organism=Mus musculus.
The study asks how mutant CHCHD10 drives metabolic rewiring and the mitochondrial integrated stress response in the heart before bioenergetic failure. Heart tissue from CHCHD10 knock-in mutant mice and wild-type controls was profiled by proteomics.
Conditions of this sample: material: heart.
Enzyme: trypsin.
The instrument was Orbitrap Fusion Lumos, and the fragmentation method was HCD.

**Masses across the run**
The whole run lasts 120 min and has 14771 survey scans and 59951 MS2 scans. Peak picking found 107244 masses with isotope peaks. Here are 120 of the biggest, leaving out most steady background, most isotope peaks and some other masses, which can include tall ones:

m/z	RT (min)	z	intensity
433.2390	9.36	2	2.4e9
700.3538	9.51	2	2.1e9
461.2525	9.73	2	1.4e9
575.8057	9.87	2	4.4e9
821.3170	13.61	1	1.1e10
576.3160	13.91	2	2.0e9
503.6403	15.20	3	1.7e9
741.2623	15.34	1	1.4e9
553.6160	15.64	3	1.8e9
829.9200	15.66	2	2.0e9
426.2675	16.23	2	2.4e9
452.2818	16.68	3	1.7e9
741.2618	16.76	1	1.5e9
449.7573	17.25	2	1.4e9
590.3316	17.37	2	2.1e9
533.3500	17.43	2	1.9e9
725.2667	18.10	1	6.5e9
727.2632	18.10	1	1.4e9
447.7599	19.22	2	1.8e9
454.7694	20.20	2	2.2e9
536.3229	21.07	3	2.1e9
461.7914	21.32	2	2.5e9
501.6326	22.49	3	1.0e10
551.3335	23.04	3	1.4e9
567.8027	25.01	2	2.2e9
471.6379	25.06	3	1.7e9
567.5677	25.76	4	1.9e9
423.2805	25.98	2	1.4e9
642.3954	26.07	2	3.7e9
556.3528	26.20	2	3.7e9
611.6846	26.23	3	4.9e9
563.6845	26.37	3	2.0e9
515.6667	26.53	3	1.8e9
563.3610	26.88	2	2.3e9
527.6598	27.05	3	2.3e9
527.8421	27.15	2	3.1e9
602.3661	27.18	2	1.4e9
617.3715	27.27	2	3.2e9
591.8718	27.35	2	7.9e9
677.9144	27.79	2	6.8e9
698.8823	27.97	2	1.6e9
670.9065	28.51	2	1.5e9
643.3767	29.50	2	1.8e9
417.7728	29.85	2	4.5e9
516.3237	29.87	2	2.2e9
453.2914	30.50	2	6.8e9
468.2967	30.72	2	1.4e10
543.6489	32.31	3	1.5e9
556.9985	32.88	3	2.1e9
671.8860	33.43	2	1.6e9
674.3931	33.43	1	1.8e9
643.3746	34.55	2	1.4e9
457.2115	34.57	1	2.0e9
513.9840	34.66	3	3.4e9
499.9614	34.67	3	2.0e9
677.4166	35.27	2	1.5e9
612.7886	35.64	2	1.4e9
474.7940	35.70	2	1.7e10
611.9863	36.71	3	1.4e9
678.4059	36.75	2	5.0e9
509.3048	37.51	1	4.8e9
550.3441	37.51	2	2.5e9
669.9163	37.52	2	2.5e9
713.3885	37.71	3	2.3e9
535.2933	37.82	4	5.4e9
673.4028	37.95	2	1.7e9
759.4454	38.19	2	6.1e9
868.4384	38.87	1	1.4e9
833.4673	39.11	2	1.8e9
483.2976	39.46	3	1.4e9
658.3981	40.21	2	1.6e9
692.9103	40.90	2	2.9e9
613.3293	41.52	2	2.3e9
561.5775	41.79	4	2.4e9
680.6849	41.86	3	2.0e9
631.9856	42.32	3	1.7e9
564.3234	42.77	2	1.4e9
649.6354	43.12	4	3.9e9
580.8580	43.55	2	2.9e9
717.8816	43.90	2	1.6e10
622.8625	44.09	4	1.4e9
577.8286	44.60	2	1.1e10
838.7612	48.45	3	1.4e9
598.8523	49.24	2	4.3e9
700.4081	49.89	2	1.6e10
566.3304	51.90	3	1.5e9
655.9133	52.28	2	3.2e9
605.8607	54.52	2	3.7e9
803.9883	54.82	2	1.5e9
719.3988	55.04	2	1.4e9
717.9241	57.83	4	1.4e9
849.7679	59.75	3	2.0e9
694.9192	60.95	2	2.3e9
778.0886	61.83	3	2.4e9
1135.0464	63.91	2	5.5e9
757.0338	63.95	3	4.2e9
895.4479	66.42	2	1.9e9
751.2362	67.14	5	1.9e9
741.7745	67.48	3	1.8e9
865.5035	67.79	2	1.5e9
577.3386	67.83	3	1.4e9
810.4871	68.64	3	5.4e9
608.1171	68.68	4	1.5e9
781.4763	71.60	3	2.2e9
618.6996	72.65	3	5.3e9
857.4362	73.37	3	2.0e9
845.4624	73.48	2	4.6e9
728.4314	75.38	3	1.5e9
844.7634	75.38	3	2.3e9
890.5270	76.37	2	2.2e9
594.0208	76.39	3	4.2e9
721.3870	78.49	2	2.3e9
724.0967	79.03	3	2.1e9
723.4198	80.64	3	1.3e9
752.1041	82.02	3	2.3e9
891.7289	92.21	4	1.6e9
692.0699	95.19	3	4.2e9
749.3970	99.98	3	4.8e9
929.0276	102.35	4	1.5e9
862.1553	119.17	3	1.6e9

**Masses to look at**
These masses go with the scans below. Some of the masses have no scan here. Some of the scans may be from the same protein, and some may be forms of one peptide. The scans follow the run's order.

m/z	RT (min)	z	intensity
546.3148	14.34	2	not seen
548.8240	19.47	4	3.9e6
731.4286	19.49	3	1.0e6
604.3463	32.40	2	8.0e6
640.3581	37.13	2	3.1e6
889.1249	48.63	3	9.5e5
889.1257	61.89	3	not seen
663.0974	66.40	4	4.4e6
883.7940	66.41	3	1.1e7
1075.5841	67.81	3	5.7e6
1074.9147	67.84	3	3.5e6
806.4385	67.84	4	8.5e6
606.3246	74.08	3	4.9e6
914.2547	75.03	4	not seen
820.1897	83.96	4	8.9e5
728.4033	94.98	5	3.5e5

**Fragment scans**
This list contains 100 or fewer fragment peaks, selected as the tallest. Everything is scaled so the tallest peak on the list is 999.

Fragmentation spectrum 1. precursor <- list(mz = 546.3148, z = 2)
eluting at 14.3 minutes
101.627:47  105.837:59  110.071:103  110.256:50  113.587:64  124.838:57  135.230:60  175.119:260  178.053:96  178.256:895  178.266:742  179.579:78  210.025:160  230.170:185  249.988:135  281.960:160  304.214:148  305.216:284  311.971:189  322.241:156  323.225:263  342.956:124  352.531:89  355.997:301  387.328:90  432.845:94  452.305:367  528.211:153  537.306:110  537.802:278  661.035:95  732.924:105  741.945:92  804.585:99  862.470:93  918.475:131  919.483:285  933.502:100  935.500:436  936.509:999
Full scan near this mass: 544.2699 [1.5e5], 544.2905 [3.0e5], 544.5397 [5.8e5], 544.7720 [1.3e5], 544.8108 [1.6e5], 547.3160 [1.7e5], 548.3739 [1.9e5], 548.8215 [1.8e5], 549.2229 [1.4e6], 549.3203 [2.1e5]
Candidate: no reliable match

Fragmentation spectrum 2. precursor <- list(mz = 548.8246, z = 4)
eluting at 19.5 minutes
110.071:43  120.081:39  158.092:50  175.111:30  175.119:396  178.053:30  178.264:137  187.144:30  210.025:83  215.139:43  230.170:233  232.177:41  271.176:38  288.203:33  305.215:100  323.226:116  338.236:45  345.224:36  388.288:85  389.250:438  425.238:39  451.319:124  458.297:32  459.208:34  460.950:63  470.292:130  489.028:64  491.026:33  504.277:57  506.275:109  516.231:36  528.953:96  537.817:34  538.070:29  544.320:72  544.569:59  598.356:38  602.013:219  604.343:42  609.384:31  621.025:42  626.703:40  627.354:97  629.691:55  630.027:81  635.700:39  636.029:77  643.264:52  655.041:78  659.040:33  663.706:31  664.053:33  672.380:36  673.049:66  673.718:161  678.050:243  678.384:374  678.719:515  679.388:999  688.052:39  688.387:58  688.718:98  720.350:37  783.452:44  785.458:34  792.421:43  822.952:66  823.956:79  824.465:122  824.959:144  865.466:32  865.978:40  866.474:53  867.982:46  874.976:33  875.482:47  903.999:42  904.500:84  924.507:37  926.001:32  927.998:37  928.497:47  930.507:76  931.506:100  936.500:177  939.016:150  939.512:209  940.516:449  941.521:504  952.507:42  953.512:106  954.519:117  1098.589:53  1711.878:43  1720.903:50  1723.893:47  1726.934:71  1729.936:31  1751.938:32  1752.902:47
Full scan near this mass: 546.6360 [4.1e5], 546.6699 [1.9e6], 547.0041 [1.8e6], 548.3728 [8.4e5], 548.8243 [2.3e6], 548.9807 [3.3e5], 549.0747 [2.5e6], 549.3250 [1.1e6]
Candidate: (tmtpro)-SK(tmtpro)DK(tmtpro)TSEDTIR
Posterior probability: 99%
Also possible: none in contention
Protein: Ribosome-recycling factor, mitochondrial (Mrrf, Q9D6S7)
Marked peaks: 158.09 -> y1-NH3, 175.12 -> y1, 271.18 -> y2-NH3, 288.20 -> y2, 305.22 -> cleaved tag, 389.25 -> y3, 470.29 -> b3^2, 504.28 -> y4, 544.32 -> p-H2O^4, 544.57 -> p-NH3^4, 602.01 -> b8^3, 627.35 -> y8^2, 635.70 -> b9^3, 636.03 -> b9^3 M+1, 720.35 -> y6

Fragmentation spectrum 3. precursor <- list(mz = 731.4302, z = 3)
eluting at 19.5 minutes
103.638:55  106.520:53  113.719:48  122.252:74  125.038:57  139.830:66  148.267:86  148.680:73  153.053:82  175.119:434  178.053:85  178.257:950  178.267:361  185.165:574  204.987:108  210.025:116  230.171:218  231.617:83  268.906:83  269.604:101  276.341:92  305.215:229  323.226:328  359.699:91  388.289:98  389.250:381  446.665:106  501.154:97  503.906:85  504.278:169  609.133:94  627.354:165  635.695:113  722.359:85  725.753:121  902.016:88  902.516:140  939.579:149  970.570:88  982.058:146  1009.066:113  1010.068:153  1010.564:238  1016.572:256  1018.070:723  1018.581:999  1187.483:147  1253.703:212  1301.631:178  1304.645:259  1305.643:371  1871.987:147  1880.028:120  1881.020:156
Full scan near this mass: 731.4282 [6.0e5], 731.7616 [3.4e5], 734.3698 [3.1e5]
Same neutral mass as scan 2, in a different charge state and at about the same time. Recurring here: scan 2's y1, y3, y4 and y8^2.
Candidate: (tmtpro)-SK(tmtpro)DK(tmtpro)TSEDTIR
Posterior probability: 90%
Also possible: none in contention
Protein: Ribosome-recycling factor, mitochondrial (Mrrf, Q9D6S7)
Marked peaks: 175.12 -> y1, 305.22 -> cleaved tag, 389.25 -> y3, 504.28 -> y4, 627.35 -> y8^2, 725.75 -> p-NH3^3, 902.52 -> b8^2, 939.58 -> b3, 1253.70 -> y8

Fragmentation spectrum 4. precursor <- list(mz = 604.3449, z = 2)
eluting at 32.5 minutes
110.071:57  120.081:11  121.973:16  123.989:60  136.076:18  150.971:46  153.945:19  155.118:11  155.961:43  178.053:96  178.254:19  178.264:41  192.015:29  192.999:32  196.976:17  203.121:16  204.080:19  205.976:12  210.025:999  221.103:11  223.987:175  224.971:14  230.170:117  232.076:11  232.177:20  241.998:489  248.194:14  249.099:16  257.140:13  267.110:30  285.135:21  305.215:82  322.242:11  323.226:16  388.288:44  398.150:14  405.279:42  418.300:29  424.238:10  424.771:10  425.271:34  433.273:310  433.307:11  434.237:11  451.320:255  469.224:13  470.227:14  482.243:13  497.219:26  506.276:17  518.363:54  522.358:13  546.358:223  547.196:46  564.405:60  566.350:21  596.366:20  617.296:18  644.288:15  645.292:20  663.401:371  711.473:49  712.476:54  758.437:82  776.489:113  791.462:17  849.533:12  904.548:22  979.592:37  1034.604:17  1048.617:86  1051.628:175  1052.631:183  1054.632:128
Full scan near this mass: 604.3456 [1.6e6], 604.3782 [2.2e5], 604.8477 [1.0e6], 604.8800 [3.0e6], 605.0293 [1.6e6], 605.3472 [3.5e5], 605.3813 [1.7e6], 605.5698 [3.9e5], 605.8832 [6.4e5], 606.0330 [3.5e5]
Candidate: VMEHFIK(tmtpro)
Posterior probability: 65%
Also possible: none in contention
Protein: Endoplasmic reticulum chaperone BiP (Hspa5, P20029), if the peptide is right
Marked peaks: 110.07 -> imm H, 120.08 -> imm F, 203.12 -> a2, 305.22 -> cleaved tag, 424.77 -> y4^2, 433.31 -> y1-H2O, 451.32 -> y1, 469.22 -> a4, 497.22 -> b4, 564.41 -> y2, 644.29 -> b5, 711.47 -> y3

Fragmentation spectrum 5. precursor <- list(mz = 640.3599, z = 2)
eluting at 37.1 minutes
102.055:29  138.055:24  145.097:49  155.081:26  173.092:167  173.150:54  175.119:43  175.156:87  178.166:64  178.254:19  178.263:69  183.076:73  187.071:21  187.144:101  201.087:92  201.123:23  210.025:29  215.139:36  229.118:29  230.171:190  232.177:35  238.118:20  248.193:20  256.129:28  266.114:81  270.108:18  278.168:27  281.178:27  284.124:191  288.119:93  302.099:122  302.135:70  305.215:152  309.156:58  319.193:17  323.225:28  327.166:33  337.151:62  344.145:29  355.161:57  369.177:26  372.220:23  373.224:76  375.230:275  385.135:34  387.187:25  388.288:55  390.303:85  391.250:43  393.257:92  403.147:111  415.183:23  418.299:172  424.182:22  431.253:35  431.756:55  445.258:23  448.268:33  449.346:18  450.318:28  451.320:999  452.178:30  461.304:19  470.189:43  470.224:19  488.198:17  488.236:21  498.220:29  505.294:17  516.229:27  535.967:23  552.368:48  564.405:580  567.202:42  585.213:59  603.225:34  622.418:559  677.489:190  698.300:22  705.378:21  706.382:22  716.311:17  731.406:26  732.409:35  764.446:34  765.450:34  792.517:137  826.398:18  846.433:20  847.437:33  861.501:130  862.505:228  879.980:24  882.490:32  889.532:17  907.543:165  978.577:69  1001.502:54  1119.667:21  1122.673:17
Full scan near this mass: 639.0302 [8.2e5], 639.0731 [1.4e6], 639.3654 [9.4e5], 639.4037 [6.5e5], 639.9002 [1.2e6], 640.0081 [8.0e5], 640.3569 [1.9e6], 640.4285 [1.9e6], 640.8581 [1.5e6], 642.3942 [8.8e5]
Candidate: EATADDLIK(tmtpro)
Posterior probability: 99%
Also possible: none in contention
Protein: DNA damage-binding protein 1 (Ddb1, Q3U1J4)
Marked peaks: 102.06 -> a1, 173.09 -> a2, 183.08 -> b2-H2O, 201.09 -> b2, 270.11 -> internal TAD-H2O, 284.12 -> b3-H2O, 288.12 -> internal TAD, 302.10 -> internal ADD, 302.14 -> b3, 305.22 -> cleaved tag, 344.15 -> internal DDL, 355.16 -> b4-H2O, 403.15 -> internal TADD, 415.18 -> internal ADDL, 451.32 -> y1, 470.19 -> b5-H2O, 488.20 -> b5, 564.41 -> y2, 585.21 -> b6-H2O, 603.23 -> b6, 677.49 -> y3, 698.30 -> b7-H2O, 716.31 -> b7, 792.52 -> y4, 889.53 -> y5-H2O, 907.54 -> y5, 978.58 -> y6

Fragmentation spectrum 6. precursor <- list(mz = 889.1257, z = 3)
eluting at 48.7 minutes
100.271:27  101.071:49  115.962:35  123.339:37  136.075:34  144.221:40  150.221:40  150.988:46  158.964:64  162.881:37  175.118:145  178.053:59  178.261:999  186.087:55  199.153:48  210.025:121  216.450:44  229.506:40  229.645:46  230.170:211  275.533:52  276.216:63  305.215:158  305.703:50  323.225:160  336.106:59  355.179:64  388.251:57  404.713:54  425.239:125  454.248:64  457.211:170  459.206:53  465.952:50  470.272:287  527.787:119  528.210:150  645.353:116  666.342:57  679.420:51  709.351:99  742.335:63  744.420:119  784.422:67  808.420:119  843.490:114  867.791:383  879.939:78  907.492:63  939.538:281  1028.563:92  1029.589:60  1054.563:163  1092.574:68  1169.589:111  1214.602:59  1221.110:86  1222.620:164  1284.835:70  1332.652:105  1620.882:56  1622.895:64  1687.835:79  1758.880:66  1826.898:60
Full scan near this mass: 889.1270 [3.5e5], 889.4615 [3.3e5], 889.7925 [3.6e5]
Candidate: (tmtpro)-M(ox)QEVVANLQYDDGSGMK(tmtpro)R
Posterior probability: 99%
Also possible: none in contention
Protein: DNA damage-binding protein 1 (Ddb1, Q3U1J4)
Marked peaks: 101.07 -> imm Q, 136.08 -> imm Y, 175.12 -> y1, 305.22 -> cleaved tag, 470.27 -> y6^2, 527.79 -> y7^2, 645.35 -> b3-CH4SO, 709.35 -> b3, 744.42 -> b4-CH4SO, 808.42 -> b4, 843.49 -> b5-CH4SO, 867.79 -> p-CH4SO^3, 879.94 -> y13^2, 907.49 -> b5, 939.54 -> y6, 1028.56 -> b7-CH4SO, 1054.56 -> y7, 1092.57 -> b7, 1169.59 -> y8, 1332.65 -> y9, 1687.84 -> y12, 1758.88 -> y13

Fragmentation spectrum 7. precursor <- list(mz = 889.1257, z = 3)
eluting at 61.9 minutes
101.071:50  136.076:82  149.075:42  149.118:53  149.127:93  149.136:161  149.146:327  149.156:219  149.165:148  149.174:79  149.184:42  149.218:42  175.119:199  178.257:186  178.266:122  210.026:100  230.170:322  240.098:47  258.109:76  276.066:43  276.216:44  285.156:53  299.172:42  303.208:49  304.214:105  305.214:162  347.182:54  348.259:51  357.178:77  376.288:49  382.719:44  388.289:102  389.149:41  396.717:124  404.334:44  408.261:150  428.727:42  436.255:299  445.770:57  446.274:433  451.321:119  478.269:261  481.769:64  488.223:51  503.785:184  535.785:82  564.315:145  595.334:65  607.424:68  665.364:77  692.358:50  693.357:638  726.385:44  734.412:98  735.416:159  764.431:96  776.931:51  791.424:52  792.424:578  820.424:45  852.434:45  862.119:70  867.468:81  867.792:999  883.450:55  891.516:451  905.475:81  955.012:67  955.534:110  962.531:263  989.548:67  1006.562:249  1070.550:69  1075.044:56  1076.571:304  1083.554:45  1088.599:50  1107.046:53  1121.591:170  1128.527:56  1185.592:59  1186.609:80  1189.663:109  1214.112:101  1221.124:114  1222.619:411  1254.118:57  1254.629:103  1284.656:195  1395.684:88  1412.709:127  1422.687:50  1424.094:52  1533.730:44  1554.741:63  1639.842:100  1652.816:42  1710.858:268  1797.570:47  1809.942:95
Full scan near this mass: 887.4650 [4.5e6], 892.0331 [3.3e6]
Candidate: (tmtpro)-MQEVVANLQYDDGSGM(ox)K(tmtpro)R
Posterior probability: 99%
Also possible: none in contention
Protein: DNA damage-binding protein 1 (Ddb1, Q3U1J4)
Marked peaks: 101.07 -> imm Q, 136.08 -> imm Y, 175.12 -> y1, 285.16 -> internal VAN, 299.17 -> internal ANL, 304.21 -> y2^2, 305.21 -> cleaved tag, 357.18 -> internal QEV, 408.26 -> a1, 436.26 -> b1, 446.27 -> y6-CH4SO^2, 478.27 -> y6^2, 503.79 -> y7-CH4SO^2, 535.79 -> y7^2, 564.32 -> b2, 607.42 -> y2, 665.36 -> a3, 693.36 -> b3, 764.43 -> a4, 792.42 -> b4, 820.42 -> y12-CH4SO^2, 852.43 -> y12^2, 867.79 -> p-CH4SO^3, 883.45 -> p-NH3^3, 955.53 -> y6, 962.53 -> b6, 1006.56 -> y7-CH4SO, 1070.55 -> y7, 1076.57 -> b7, 1107.05 -> y17-NH3^2, 1121.59 -> y8-CH4SO, 1185.59 -> y8, 1189.66 -> b8, 1284.66 -> y9-CH4SO, 1412.71 -> y10-CH4SO, 1639.84 -> y12-CH4SO, 1710.86 -> b12, 1809.94 -> y14-CH4SO

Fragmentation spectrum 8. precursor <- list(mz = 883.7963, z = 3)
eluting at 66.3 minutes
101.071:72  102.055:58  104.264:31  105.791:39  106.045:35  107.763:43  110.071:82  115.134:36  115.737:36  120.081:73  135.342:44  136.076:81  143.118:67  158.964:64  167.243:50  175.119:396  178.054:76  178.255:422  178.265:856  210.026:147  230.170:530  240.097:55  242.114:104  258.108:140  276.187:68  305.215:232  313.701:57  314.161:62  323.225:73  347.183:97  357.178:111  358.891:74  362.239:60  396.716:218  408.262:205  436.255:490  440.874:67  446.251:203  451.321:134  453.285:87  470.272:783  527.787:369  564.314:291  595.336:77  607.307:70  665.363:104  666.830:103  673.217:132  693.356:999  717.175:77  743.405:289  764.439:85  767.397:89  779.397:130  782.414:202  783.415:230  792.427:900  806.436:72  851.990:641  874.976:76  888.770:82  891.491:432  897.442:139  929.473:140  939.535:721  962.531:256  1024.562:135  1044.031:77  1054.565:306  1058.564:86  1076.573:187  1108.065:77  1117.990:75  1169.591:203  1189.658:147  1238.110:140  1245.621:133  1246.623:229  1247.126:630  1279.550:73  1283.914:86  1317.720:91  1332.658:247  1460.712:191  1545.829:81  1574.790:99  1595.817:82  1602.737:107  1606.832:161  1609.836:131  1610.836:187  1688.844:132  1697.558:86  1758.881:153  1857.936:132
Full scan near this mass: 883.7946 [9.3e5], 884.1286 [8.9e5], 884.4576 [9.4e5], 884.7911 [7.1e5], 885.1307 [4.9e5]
Compared with scan 6, the neutral mass is about 15.99 Da lighter. Recurring here: scan 6's y1, y6, y6^2, y7, y7^2, y8, y9 and y13. Shifted by that mass: that scan's b3 to 693.36, b4 to 792.43, b5 to 891.49, b7 to 1076.57.
Candidate: (tmtpro)-MQEVVANLQYDDGSGMK(tmtpro)R
Posterior probability: 99%
Also possible: none in contention
Protein: DNA damage-binding protein 1 (Ddb1, Q3U1J4)
Marked peaks: 101.07 -> imm Q, 102.06 -> imm E, 136.08 -> imm Y, 175.12 -> y1, 240.10 -> internal QE-H2O, 258.11 -> internal QE, 305.22 -> cleaved tag, 357.18 -> internal QEV, 408.26 -> a1, 436.26 -> b1, 470.27 -> y6^2, 527.79 -> y7^2, 564.31 -> b2, 665.36 -> a3, 666.83 -> y9^2, 693.36 -> b3, 792.43 -> b4, 891.49 -> b5, 929.47 -> y14^2, 939.54 -> y6, 962.53 -> b6, 1054.57 -> y7, 1058.56 -> b7-H2O, 1076.57 -> b7, 1169.59 -> y8, 1189.66 -> b8, 1317.72 -> b9, 1332.66 -> y9, 1460.71 -> y10, 1595.82 -> b11, 1758.88 -> y13, 1857.94 -> y14

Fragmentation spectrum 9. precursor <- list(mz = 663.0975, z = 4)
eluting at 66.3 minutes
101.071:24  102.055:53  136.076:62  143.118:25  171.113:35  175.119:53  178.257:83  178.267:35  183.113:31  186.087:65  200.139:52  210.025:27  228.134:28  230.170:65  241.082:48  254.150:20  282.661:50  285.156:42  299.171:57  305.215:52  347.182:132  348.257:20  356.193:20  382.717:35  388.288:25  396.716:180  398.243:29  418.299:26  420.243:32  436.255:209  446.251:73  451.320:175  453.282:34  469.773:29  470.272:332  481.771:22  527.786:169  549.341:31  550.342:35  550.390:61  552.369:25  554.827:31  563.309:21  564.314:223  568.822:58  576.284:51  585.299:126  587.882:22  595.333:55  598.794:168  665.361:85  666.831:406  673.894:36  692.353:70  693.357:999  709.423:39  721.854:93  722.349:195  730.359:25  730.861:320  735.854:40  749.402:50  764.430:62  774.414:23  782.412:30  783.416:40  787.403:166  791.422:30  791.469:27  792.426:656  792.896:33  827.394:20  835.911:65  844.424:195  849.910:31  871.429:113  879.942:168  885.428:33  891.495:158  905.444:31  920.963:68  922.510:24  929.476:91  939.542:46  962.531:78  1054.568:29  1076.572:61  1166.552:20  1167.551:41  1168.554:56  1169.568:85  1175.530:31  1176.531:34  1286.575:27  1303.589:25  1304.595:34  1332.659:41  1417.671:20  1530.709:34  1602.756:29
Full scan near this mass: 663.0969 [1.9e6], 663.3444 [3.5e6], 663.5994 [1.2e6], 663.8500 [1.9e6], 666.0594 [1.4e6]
Same neutral mass as scan 8, in a different charge state and at about the same time. Shared peaks include scan 8's y1, y6, y6^2, y7, y7^2, y9, y9^2 and y14^2.
Candidate: (tmtpro)-MQEVVANLQYDDGSGMK(tmtpro)R
Posterior probability: 99%
Also possible: none in contention
Protein: DNA damage-binding protein 1 (Ddb1, Q3U1J4)
Marked peaks: 101.07 -> imm Q, 102.06 -> imm E, 136.08 -> imm Y, 143.12 -> internal VA-CO, 171.11 -> internal VA, 175.12 -> y1, 186.09 -> internal AN, 200.14 -> internal NL-CO, 228.13 -> internal NL, 285.16 -> internal VAN, 299.17 -> internal ANL, 305.22 -> cleaved tag, 356.19 -> internal NLQ, 398.24 -> y4^2, 436.26 -> b1, 470.27 -> y6^2, 527.79 -> y7^2, 564.31 -> b2, 585.30 -> y8^2, 665.36 -> a3, 666.83 -> y9^2, 693.36 -> b3, 721.85 -> y10-H2O^2, 722.35 -> y10-NH3^2, 730.86 -> y10^2, 764.43 -> a4, 774.41 -> b4-H2O, 787.40 -> y11^2, 792.43 -> b4, 835.91 -> y12-NH3^2, 844.42 -> y12^2, 871.43 -> y13-NH3^2, 879.94 -> y13^2, 891.50 -> b5, 920.96 -> y14-NH3^2, 922.51 -> y6-NH3, 929.48 -> y14^2, 939.54 -> y6, 962.53 -> b6, 1054.57 -> y7, 1076.57 -> b7, 1332.66 -> y9

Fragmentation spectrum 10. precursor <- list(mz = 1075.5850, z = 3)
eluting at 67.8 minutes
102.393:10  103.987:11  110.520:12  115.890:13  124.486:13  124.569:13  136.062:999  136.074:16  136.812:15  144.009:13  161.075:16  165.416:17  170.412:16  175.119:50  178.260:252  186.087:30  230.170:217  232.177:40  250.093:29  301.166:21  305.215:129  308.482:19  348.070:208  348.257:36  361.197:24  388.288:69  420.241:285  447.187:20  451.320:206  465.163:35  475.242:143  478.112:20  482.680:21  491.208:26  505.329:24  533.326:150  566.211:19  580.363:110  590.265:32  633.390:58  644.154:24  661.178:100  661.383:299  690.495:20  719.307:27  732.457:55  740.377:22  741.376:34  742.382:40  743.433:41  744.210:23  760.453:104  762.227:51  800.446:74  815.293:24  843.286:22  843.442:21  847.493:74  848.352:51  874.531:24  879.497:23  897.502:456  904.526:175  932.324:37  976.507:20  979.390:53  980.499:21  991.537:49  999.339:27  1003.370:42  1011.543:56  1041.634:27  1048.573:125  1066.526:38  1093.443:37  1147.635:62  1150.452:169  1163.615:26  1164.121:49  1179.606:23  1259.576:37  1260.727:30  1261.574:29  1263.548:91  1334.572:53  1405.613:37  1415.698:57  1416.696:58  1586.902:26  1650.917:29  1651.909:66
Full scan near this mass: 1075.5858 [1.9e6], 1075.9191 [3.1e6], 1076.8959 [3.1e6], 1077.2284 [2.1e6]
Candidate: (tmtpro)-DIQVSSGGVLK(tmtpro)DPC(cam)FNPGYEK(tmtpro) picked at isotope +2
Posterior probability: 99%
Also possible: none in contention
Protein: Ectonucleoside triphosphate diphosphohydrolase 1 (Entpd1, P55772)
Marked peaks: 136.07 -> imm Y, 305.22 -> cleaved tag, 420.24 -> b1, 447.19 -> internal PGYE, 451.32 -> y1, 505.33 -> a2, 533.33 -> b2, 580.36 -> y2, 633.39 -> a3, 661.38 -> b3, 732.46 -> a4, 743.43 -> y3, 760.45 -> b4, 800.45 -> y4, 847.49 -> b5, 879.50 -> y5-H2O, 897.50 -> y5, 904.53 -> b12^2, 991.54 -> b7, 1011.54 -> y6, 1147.64 -> b9, 1163.62 -> b16^2, 1164.12 -> b16^2 M+1, 1260.73 -> b10, 1415.70 -> y9, 1416.70 -> y9 M+1

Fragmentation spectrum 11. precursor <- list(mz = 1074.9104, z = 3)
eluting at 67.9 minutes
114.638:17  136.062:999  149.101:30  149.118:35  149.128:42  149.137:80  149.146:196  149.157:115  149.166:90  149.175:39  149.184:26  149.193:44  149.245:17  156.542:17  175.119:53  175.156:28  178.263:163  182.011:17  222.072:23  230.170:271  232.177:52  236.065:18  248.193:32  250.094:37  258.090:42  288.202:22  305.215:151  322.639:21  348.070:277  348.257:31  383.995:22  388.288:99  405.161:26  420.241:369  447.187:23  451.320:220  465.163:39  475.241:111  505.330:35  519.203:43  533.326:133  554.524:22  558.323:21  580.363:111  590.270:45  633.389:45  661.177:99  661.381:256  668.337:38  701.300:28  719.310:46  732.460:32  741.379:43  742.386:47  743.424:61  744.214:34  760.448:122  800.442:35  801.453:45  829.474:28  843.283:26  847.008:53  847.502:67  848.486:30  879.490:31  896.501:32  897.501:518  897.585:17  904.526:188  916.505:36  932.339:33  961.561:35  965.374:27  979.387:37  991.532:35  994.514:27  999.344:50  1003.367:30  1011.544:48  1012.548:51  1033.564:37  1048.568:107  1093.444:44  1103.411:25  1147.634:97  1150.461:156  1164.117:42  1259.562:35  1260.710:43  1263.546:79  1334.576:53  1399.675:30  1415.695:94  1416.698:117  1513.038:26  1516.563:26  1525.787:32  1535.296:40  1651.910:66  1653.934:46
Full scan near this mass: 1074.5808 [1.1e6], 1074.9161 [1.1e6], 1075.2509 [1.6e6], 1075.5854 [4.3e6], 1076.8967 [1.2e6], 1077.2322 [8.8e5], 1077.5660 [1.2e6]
Candidate: (tmtpro)-DIQVSSGGVLK(tmtpro)DPC(cam)FNPGYEK(tmtpro)
Posterior probability: 90%
Also possible: none in contention
Protein: Ectonucleoside triphosphate diphosphohydrolase 1 (Entpd1, P55772)
Marked peaks: 305.22 -> cleaved tag, 405.16 -> internal PC(cam)F, 420.24 -> b1, 447.19 -> internal PGYE, 451.32 -> y1, 505.33 -> a2, 519.20 -> internal PC(cam)FN, 533.33 -> b2, 580.36 -> y2, 633.39 -> a3, 661.38 -> b3, 732.46 -> a4, 743.42 -> y3, 760.45 -> b4, 800.44 -> y4, 829.47 -> b5-H2O, 847.01 -> b11^2, 879.49 -> y5-H2O, 897.50 -> y5, 904.53 -> b12^2, 916.51 -> b6-H2O, 991.53 -> b7, 994.51 -> y6-NH3, 1011.54 -> y6, 1012.55 -> y6 M+1, 1048.57 -> b8, 1147.63 -> b9, 1260.71 -> b10, 1415.70 -> y9, 1416.70 -> y9 M+1

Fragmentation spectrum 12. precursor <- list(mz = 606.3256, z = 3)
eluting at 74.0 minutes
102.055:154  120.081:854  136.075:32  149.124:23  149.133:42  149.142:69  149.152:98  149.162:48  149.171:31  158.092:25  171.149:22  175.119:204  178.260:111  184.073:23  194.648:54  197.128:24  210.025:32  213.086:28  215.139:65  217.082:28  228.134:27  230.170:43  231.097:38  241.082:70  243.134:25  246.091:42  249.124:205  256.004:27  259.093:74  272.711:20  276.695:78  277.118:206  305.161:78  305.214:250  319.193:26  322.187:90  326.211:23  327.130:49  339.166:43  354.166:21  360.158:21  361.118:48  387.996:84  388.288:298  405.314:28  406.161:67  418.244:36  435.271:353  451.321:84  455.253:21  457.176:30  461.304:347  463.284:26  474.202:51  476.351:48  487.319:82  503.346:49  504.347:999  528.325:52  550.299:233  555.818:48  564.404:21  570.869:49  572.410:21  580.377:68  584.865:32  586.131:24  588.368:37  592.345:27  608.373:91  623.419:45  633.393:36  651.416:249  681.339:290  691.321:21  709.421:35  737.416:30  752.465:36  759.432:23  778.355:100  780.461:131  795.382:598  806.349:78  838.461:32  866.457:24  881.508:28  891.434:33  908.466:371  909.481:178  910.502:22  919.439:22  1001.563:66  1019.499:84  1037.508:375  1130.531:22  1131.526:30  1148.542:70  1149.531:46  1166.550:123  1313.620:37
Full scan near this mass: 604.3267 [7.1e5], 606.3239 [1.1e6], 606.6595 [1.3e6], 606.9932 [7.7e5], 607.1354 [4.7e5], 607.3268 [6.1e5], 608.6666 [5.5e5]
Candidate: AK(tmtpro)FEELNMDLFR
Posterior probability: 99%
Also possible: none in contention
Protein: Endoplasmic reticulum chaperone BiP (Hspa5, P20029)
Marked peaks: 102.06 -> imm E, 120.08 -> imm F, 158.09 -> y1-NH3, 175.12 -> y1, 215.14 -> internal EL-CO, 228.13 -> internal LN, 231.10 -> internal EE-CO, 241.08 -> internal EE-H2O, 243.13 -> internal EL, 246.09 -> internal NM, 249.12 -> internal FE-CO, 259.09 -> internal EE, 277.12 -> internal FE, 305.16 -> y2-NH3, 305.21 -> cleaved tag, 322.19 -> y2, 326.21 -> b3^2, 360.16 -> internal MDL, 361.12 -> internal NMD, 406.16 -> internal FEE, 418.24 -> y3-NH3, 435.27 -> y3, 455.25 -> b5^2, 474.20 -> internal LNMD, 476.35 -> a2, 487.32 -> b2-NH3, 504.35 -> b2, 550.30 -> y4, 580.38 -> internal K(tmtpro)F, 623.42 -> a3, 651.42 -> b3, 681.34 -> y5, 709.42 -> internal K(tmtpro)FE, 752.47 -> a4, 778.36 -> y6-NH3, 780.46 -> b4, 795.38 -> y6, 838.46 -> internal K(tmtpro)FEE, 891.43 -> y7-NH3, 908.47 -> y7, 1019.50 -> y8-H2O, 1037.51 -> y8, 1148.54 -> y9-H2O, 1149.53 -> y9-NH3, 1166.55 -> y9, 1313.62 -> y10

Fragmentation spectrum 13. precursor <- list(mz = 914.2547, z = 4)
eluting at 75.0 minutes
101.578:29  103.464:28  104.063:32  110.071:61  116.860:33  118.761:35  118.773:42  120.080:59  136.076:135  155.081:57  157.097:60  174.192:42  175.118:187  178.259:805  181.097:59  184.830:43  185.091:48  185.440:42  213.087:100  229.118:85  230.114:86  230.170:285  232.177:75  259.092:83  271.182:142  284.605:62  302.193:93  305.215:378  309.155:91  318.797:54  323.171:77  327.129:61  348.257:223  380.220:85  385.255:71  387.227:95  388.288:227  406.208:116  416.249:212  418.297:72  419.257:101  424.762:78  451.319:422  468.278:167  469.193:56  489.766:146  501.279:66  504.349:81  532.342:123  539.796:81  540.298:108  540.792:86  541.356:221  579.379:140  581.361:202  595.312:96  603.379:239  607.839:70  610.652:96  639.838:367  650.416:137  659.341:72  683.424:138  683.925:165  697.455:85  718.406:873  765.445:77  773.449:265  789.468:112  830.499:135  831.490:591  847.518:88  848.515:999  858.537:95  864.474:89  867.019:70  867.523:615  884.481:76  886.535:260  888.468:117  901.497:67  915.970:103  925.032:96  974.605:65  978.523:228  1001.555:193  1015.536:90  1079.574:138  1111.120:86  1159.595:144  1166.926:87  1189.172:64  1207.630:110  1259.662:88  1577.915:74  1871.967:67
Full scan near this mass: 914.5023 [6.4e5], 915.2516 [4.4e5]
Candidate: (tmtpro)-NIADLM(ox)TQAGVEELDPENK(tmtpro)IPTAQK(tmtpro)
Posterior probability: 99%
Also possible: none in contention
Protein: Heat shock factor-binding protein 1 (Hsbp1, Q9CQZ1)
Marked peaks: 305.22 -> cleaved tag, 416.25 -> y5-NH3^2, 419.26 -> b1, 424.76 -> y5^2, 451.32 -> y1, 504.35 -> a2, 532.34 -> b2, 579.38 -> y2, 603.38 -> b3, 650.42 -> y3, 697.46 -> y7^2, 718.41 -> b4, 773.45 -> internal PENK(tmtpro), 830.50 -> y5-H2O, 831.49 -> b5, 848.52 -> y5, 867.52 -> y10^2, 886.54 -> internal PENK(tmtpro)I, 925.03 -> y11^2, 978.52 -> b6, 1079.57 -> b7, 1207.63 -> b8

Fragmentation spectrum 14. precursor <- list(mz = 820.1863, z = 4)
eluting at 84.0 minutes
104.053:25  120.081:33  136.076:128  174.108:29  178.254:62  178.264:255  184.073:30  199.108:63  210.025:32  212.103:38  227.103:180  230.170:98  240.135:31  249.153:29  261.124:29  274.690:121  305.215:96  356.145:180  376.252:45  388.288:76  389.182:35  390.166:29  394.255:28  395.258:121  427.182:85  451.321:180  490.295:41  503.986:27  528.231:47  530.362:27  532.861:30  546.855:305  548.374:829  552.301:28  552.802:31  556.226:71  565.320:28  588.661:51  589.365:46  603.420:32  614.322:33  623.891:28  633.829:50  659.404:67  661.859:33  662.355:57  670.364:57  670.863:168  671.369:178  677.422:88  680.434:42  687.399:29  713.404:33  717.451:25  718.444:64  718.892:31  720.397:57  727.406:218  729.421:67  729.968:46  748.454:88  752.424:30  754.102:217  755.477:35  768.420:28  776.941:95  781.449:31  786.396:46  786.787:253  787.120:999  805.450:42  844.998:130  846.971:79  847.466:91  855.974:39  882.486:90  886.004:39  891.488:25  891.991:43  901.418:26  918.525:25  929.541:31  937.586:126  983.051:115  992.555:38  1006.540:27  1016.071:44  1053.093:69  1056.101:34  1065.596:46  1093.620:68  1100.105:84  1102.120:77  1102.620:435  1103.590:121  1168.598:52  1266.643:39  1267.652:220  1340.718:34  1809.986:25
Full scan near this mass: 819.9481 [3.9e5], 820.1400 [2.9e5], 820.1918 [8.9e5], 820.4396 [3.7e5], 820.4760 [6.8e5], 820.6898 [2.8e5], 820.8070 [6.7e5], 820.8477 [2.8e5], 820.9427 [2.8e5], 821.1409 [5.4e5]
Candidate: LGK(tmtpro)DPNTYFIVGTAMVYPEEAEPK(tmtpro)
Posterior probability: 99%
Also possible: none in contention
Protein: DNA damage-binding protein 1 (Ddb1, Q3U1J4)
Marked peaks: 104.05 -> imm M, 120.08 -> imm F, 136.08 -> imm Y, 274.69 -> y2^2, 305.22 -> cleaved tag, 356.15 -> internal PEE, 390.17 -> internal YPE, 427.18 -> internal PEEA, 451.32 -> y1, 530.36 -> y2-H2O, 548.37 -> y2, 552.30 -> y7^2, 552.80 -> y7^2 M+1, 556.23 -> internal PEEAE, 603.42 -> b3, 633.83 -> y8^2, 659.40 -> y3-H2O, 661.86 -> b9-H2O^2, 662.36 -> b9-NH3^2, 670.86 -> b9^2, 671.37 -> b9^2 M+1, 677.42 -> y3, 718.44 -> b4, 718.89 -> b10-NH3^2, 727.41 -> b10^2, 748.45 -> y4, 768.42 -> b11-NH3^2, 776.94 -> b11^2, 805.45 -> b12^2, 846.97 -> b13-H2O^2, 847.47 -> b13-NH3^2, 855.97 -> b13^2, 882.49 -> b14-H2O^2, 891.49 -> b14^2, 891.99 -> b14^2 M+1, 929.54 -> b6, 1006.54 -> y6, 1103.59 -> y7, 1340.72 -> b9

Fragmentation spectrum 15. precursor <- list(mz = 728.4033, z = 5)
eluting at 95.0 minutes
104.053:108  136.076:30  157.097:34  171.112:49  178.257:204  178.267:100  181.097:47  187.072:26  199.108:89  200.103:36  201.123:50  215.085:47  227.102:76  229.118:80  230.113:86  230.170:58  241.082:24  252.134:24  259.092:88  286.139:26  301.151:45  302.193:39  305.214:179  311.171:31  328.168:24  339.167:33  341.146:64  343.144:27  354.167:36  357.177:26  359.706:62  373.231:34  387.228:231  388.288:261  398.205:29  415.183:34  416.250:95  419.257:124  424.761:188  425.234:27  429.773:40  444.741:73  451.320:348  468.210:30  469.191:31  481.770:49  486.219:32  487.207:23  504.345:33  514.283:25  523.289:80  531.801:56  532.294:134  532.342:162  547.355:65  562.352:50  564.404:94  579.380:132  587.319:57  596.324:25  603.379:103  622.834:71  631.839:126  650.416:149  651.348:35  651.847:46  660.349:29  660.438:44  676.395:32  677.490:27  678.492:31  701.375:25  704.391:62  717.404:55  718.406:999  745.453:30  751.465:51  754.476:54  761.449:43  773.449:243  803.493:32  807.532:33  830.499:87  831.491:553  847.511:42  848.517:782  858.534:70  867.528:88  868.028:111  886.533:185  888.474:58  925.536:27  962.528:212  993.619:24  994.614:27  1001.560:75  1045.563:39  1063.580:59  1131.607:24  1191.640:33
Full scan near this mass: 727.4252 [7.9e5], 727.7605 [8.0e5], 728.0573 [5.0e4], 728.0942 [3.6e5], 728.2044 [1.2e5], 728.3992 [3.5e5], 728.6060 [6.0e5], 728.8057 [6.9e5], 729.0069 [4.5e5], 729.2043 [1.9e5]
Against scan 13, this peptide measures about 16.01 Da lighter. Recurring here: that scan's b4, b5, y1, y2, y3, y5, y5^2 and y10^2. Moved by the same mass: that scan's b6 to 962.53, b7 to 1063.58, b8 to 1191.64.
Candidate: (tmtpro)-NIADLMTQAGVEELDPENK(tmtpro)IPTAQK(tmtpro)
Posterior probability: 99%
Also possible: none in contention
Protein: Heat shock factor-binding protein 1 (Hsbp1, Q9CQZ1)
Marked peaks: 104.05 -> imm M, 157.10 -> internal GV, 171.11 -> internal PT-CO, 181.10 -> internal PT-H2O, 187.07 -> internal AD, 199.11 -> internal PT, 200.10 -> internal QA, 201.12 -> internal DL-CO, 227.10 -> internal PE, 229.12 -> internal DL, 230.11 -> internal TQ, 241.08 -> internal EE-H2O, 259.09 -> internal EE, 286.14 -> internal GVE, 301.15 -> internal TQA, 305.21 -> cleaved tag, 341.15 -> internal PEN, 357.18 -> internal AGVE, 398.21 -> internal PTAQ, 415.18 -> internal GVEE, 416.25 -> y5-NH3^2, 419.26 -> b1, 424.76 -> y5^2, 451.32 -> y1, 487.21 -> internal EELD, 504.35 -> a2, 532.34 -> b2, 547.36 -> internal NK(tmtpro), 562.35 -> y2-NH3, 579.38 -> y2, 603.38 -> b3, 650.42 -> y3, 660.44 -> internal NK(tmtpro)I, 676.40 -> internal ENK(tmtpro), 701.38 -> b4-NH3, 718.41 -> b4, 751.47 -> y4, 754.48 -> y8^2, 773.45 -> internal PENK(tmtpro), 803.49 -> a5, 830.50 -> y5-H2O, 831.49 -> b5, 848.52 -> y5, 867.53 -> y10^2, 868.03 -> y10^2 M+1, 886.53 -> internal PENK(tmtpro)I, 962.53 -> b6, 1045.56 -> b7-H2O, 1063.58 -> b7, 1191.64 -> b8

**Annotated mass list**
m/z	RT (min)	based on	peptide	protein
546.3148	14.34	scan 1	unassigned	-
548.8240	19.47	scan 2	(tmtpro)-SK(tmtpro)DK(tmtpro)TSEDTIR	Mrrf
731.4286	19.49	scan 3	(tmtpro)-SK(tmtpro)DK(tmtpro)TSEDTIR	Mrrf
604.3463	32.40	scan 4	VMEHFIK(tmtpro) (uncertain)	Hspa5, if the peptide is right
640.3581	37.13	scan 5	EATADDLIK(tmtpro)	Ddb1
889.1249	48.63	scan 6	(tmtpro)-M(ox)QEVVANLQYDDGSGMK(tmtpro)R	Ddb1
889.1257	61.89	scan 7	(tmtpro)-MQEVVANLQYDDGSGM(ox)K(tmtpro)R	Ddb1
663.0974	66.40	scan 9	(tmtpro)-MQEVVANLQYDDGSGMK(tmtpro)R	Ddb1
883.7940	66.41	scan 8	(tmtpro)-MQEVVANLQYDDGSGMK(tmtpro)R	Ddb1
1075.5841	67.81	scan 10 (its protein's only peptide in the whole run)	(tmtpro)-DIQVSSGGVLK(tmtpro)DPC(cam)FNPGYEK(tmtpro) picked at isotope +2	Entpd1 (rests on one peptide)
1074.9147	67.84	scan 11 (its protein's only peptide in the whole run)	(tmtpro)-DIQVSSGGVLK(tmtpro)DPC(cam)FNPGYEK(tmtpro)	Entpd1 (rests on one peptide)
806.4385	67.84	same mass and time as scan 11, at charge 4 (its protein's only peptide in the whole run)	(tmtpro)-DIQVSSGGVLK(tmtpro)DPC(cam)FNPGYEK(tmtpro)	Entpd1 (rests on one peptide)
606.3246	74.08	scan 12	AK(tmtpro)FEELNMDLFR	Hspa5
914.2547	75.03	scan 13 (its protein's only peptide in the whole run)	(tmtpro)-NIADLM(ox)TQAGVEELDPENK(tmtpro)IPTAQK(tmtpro)	Hsbp1 (rests on one peptide)
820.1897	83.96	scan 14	LGK(tmtpro)DPNTYFIVGTAMVYPEEAEPK(tmtpro)	Ddb1
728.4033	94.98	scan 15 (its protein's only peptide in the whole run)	(tmtpro)-NIADLMTQAGVEELDPENK(tmtpro)IPTAQK(tmtpro)	Hsbp1 (rests on one peptide)

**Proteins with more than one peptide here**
- Scans 5, 6, 7, 8, 9 and 14: 3 peptides of DNA damage-binding protein 1 (Ddb1, Q3U1J4). These scans cover residues 821-844 and 1105-1131 of its 1140 residues.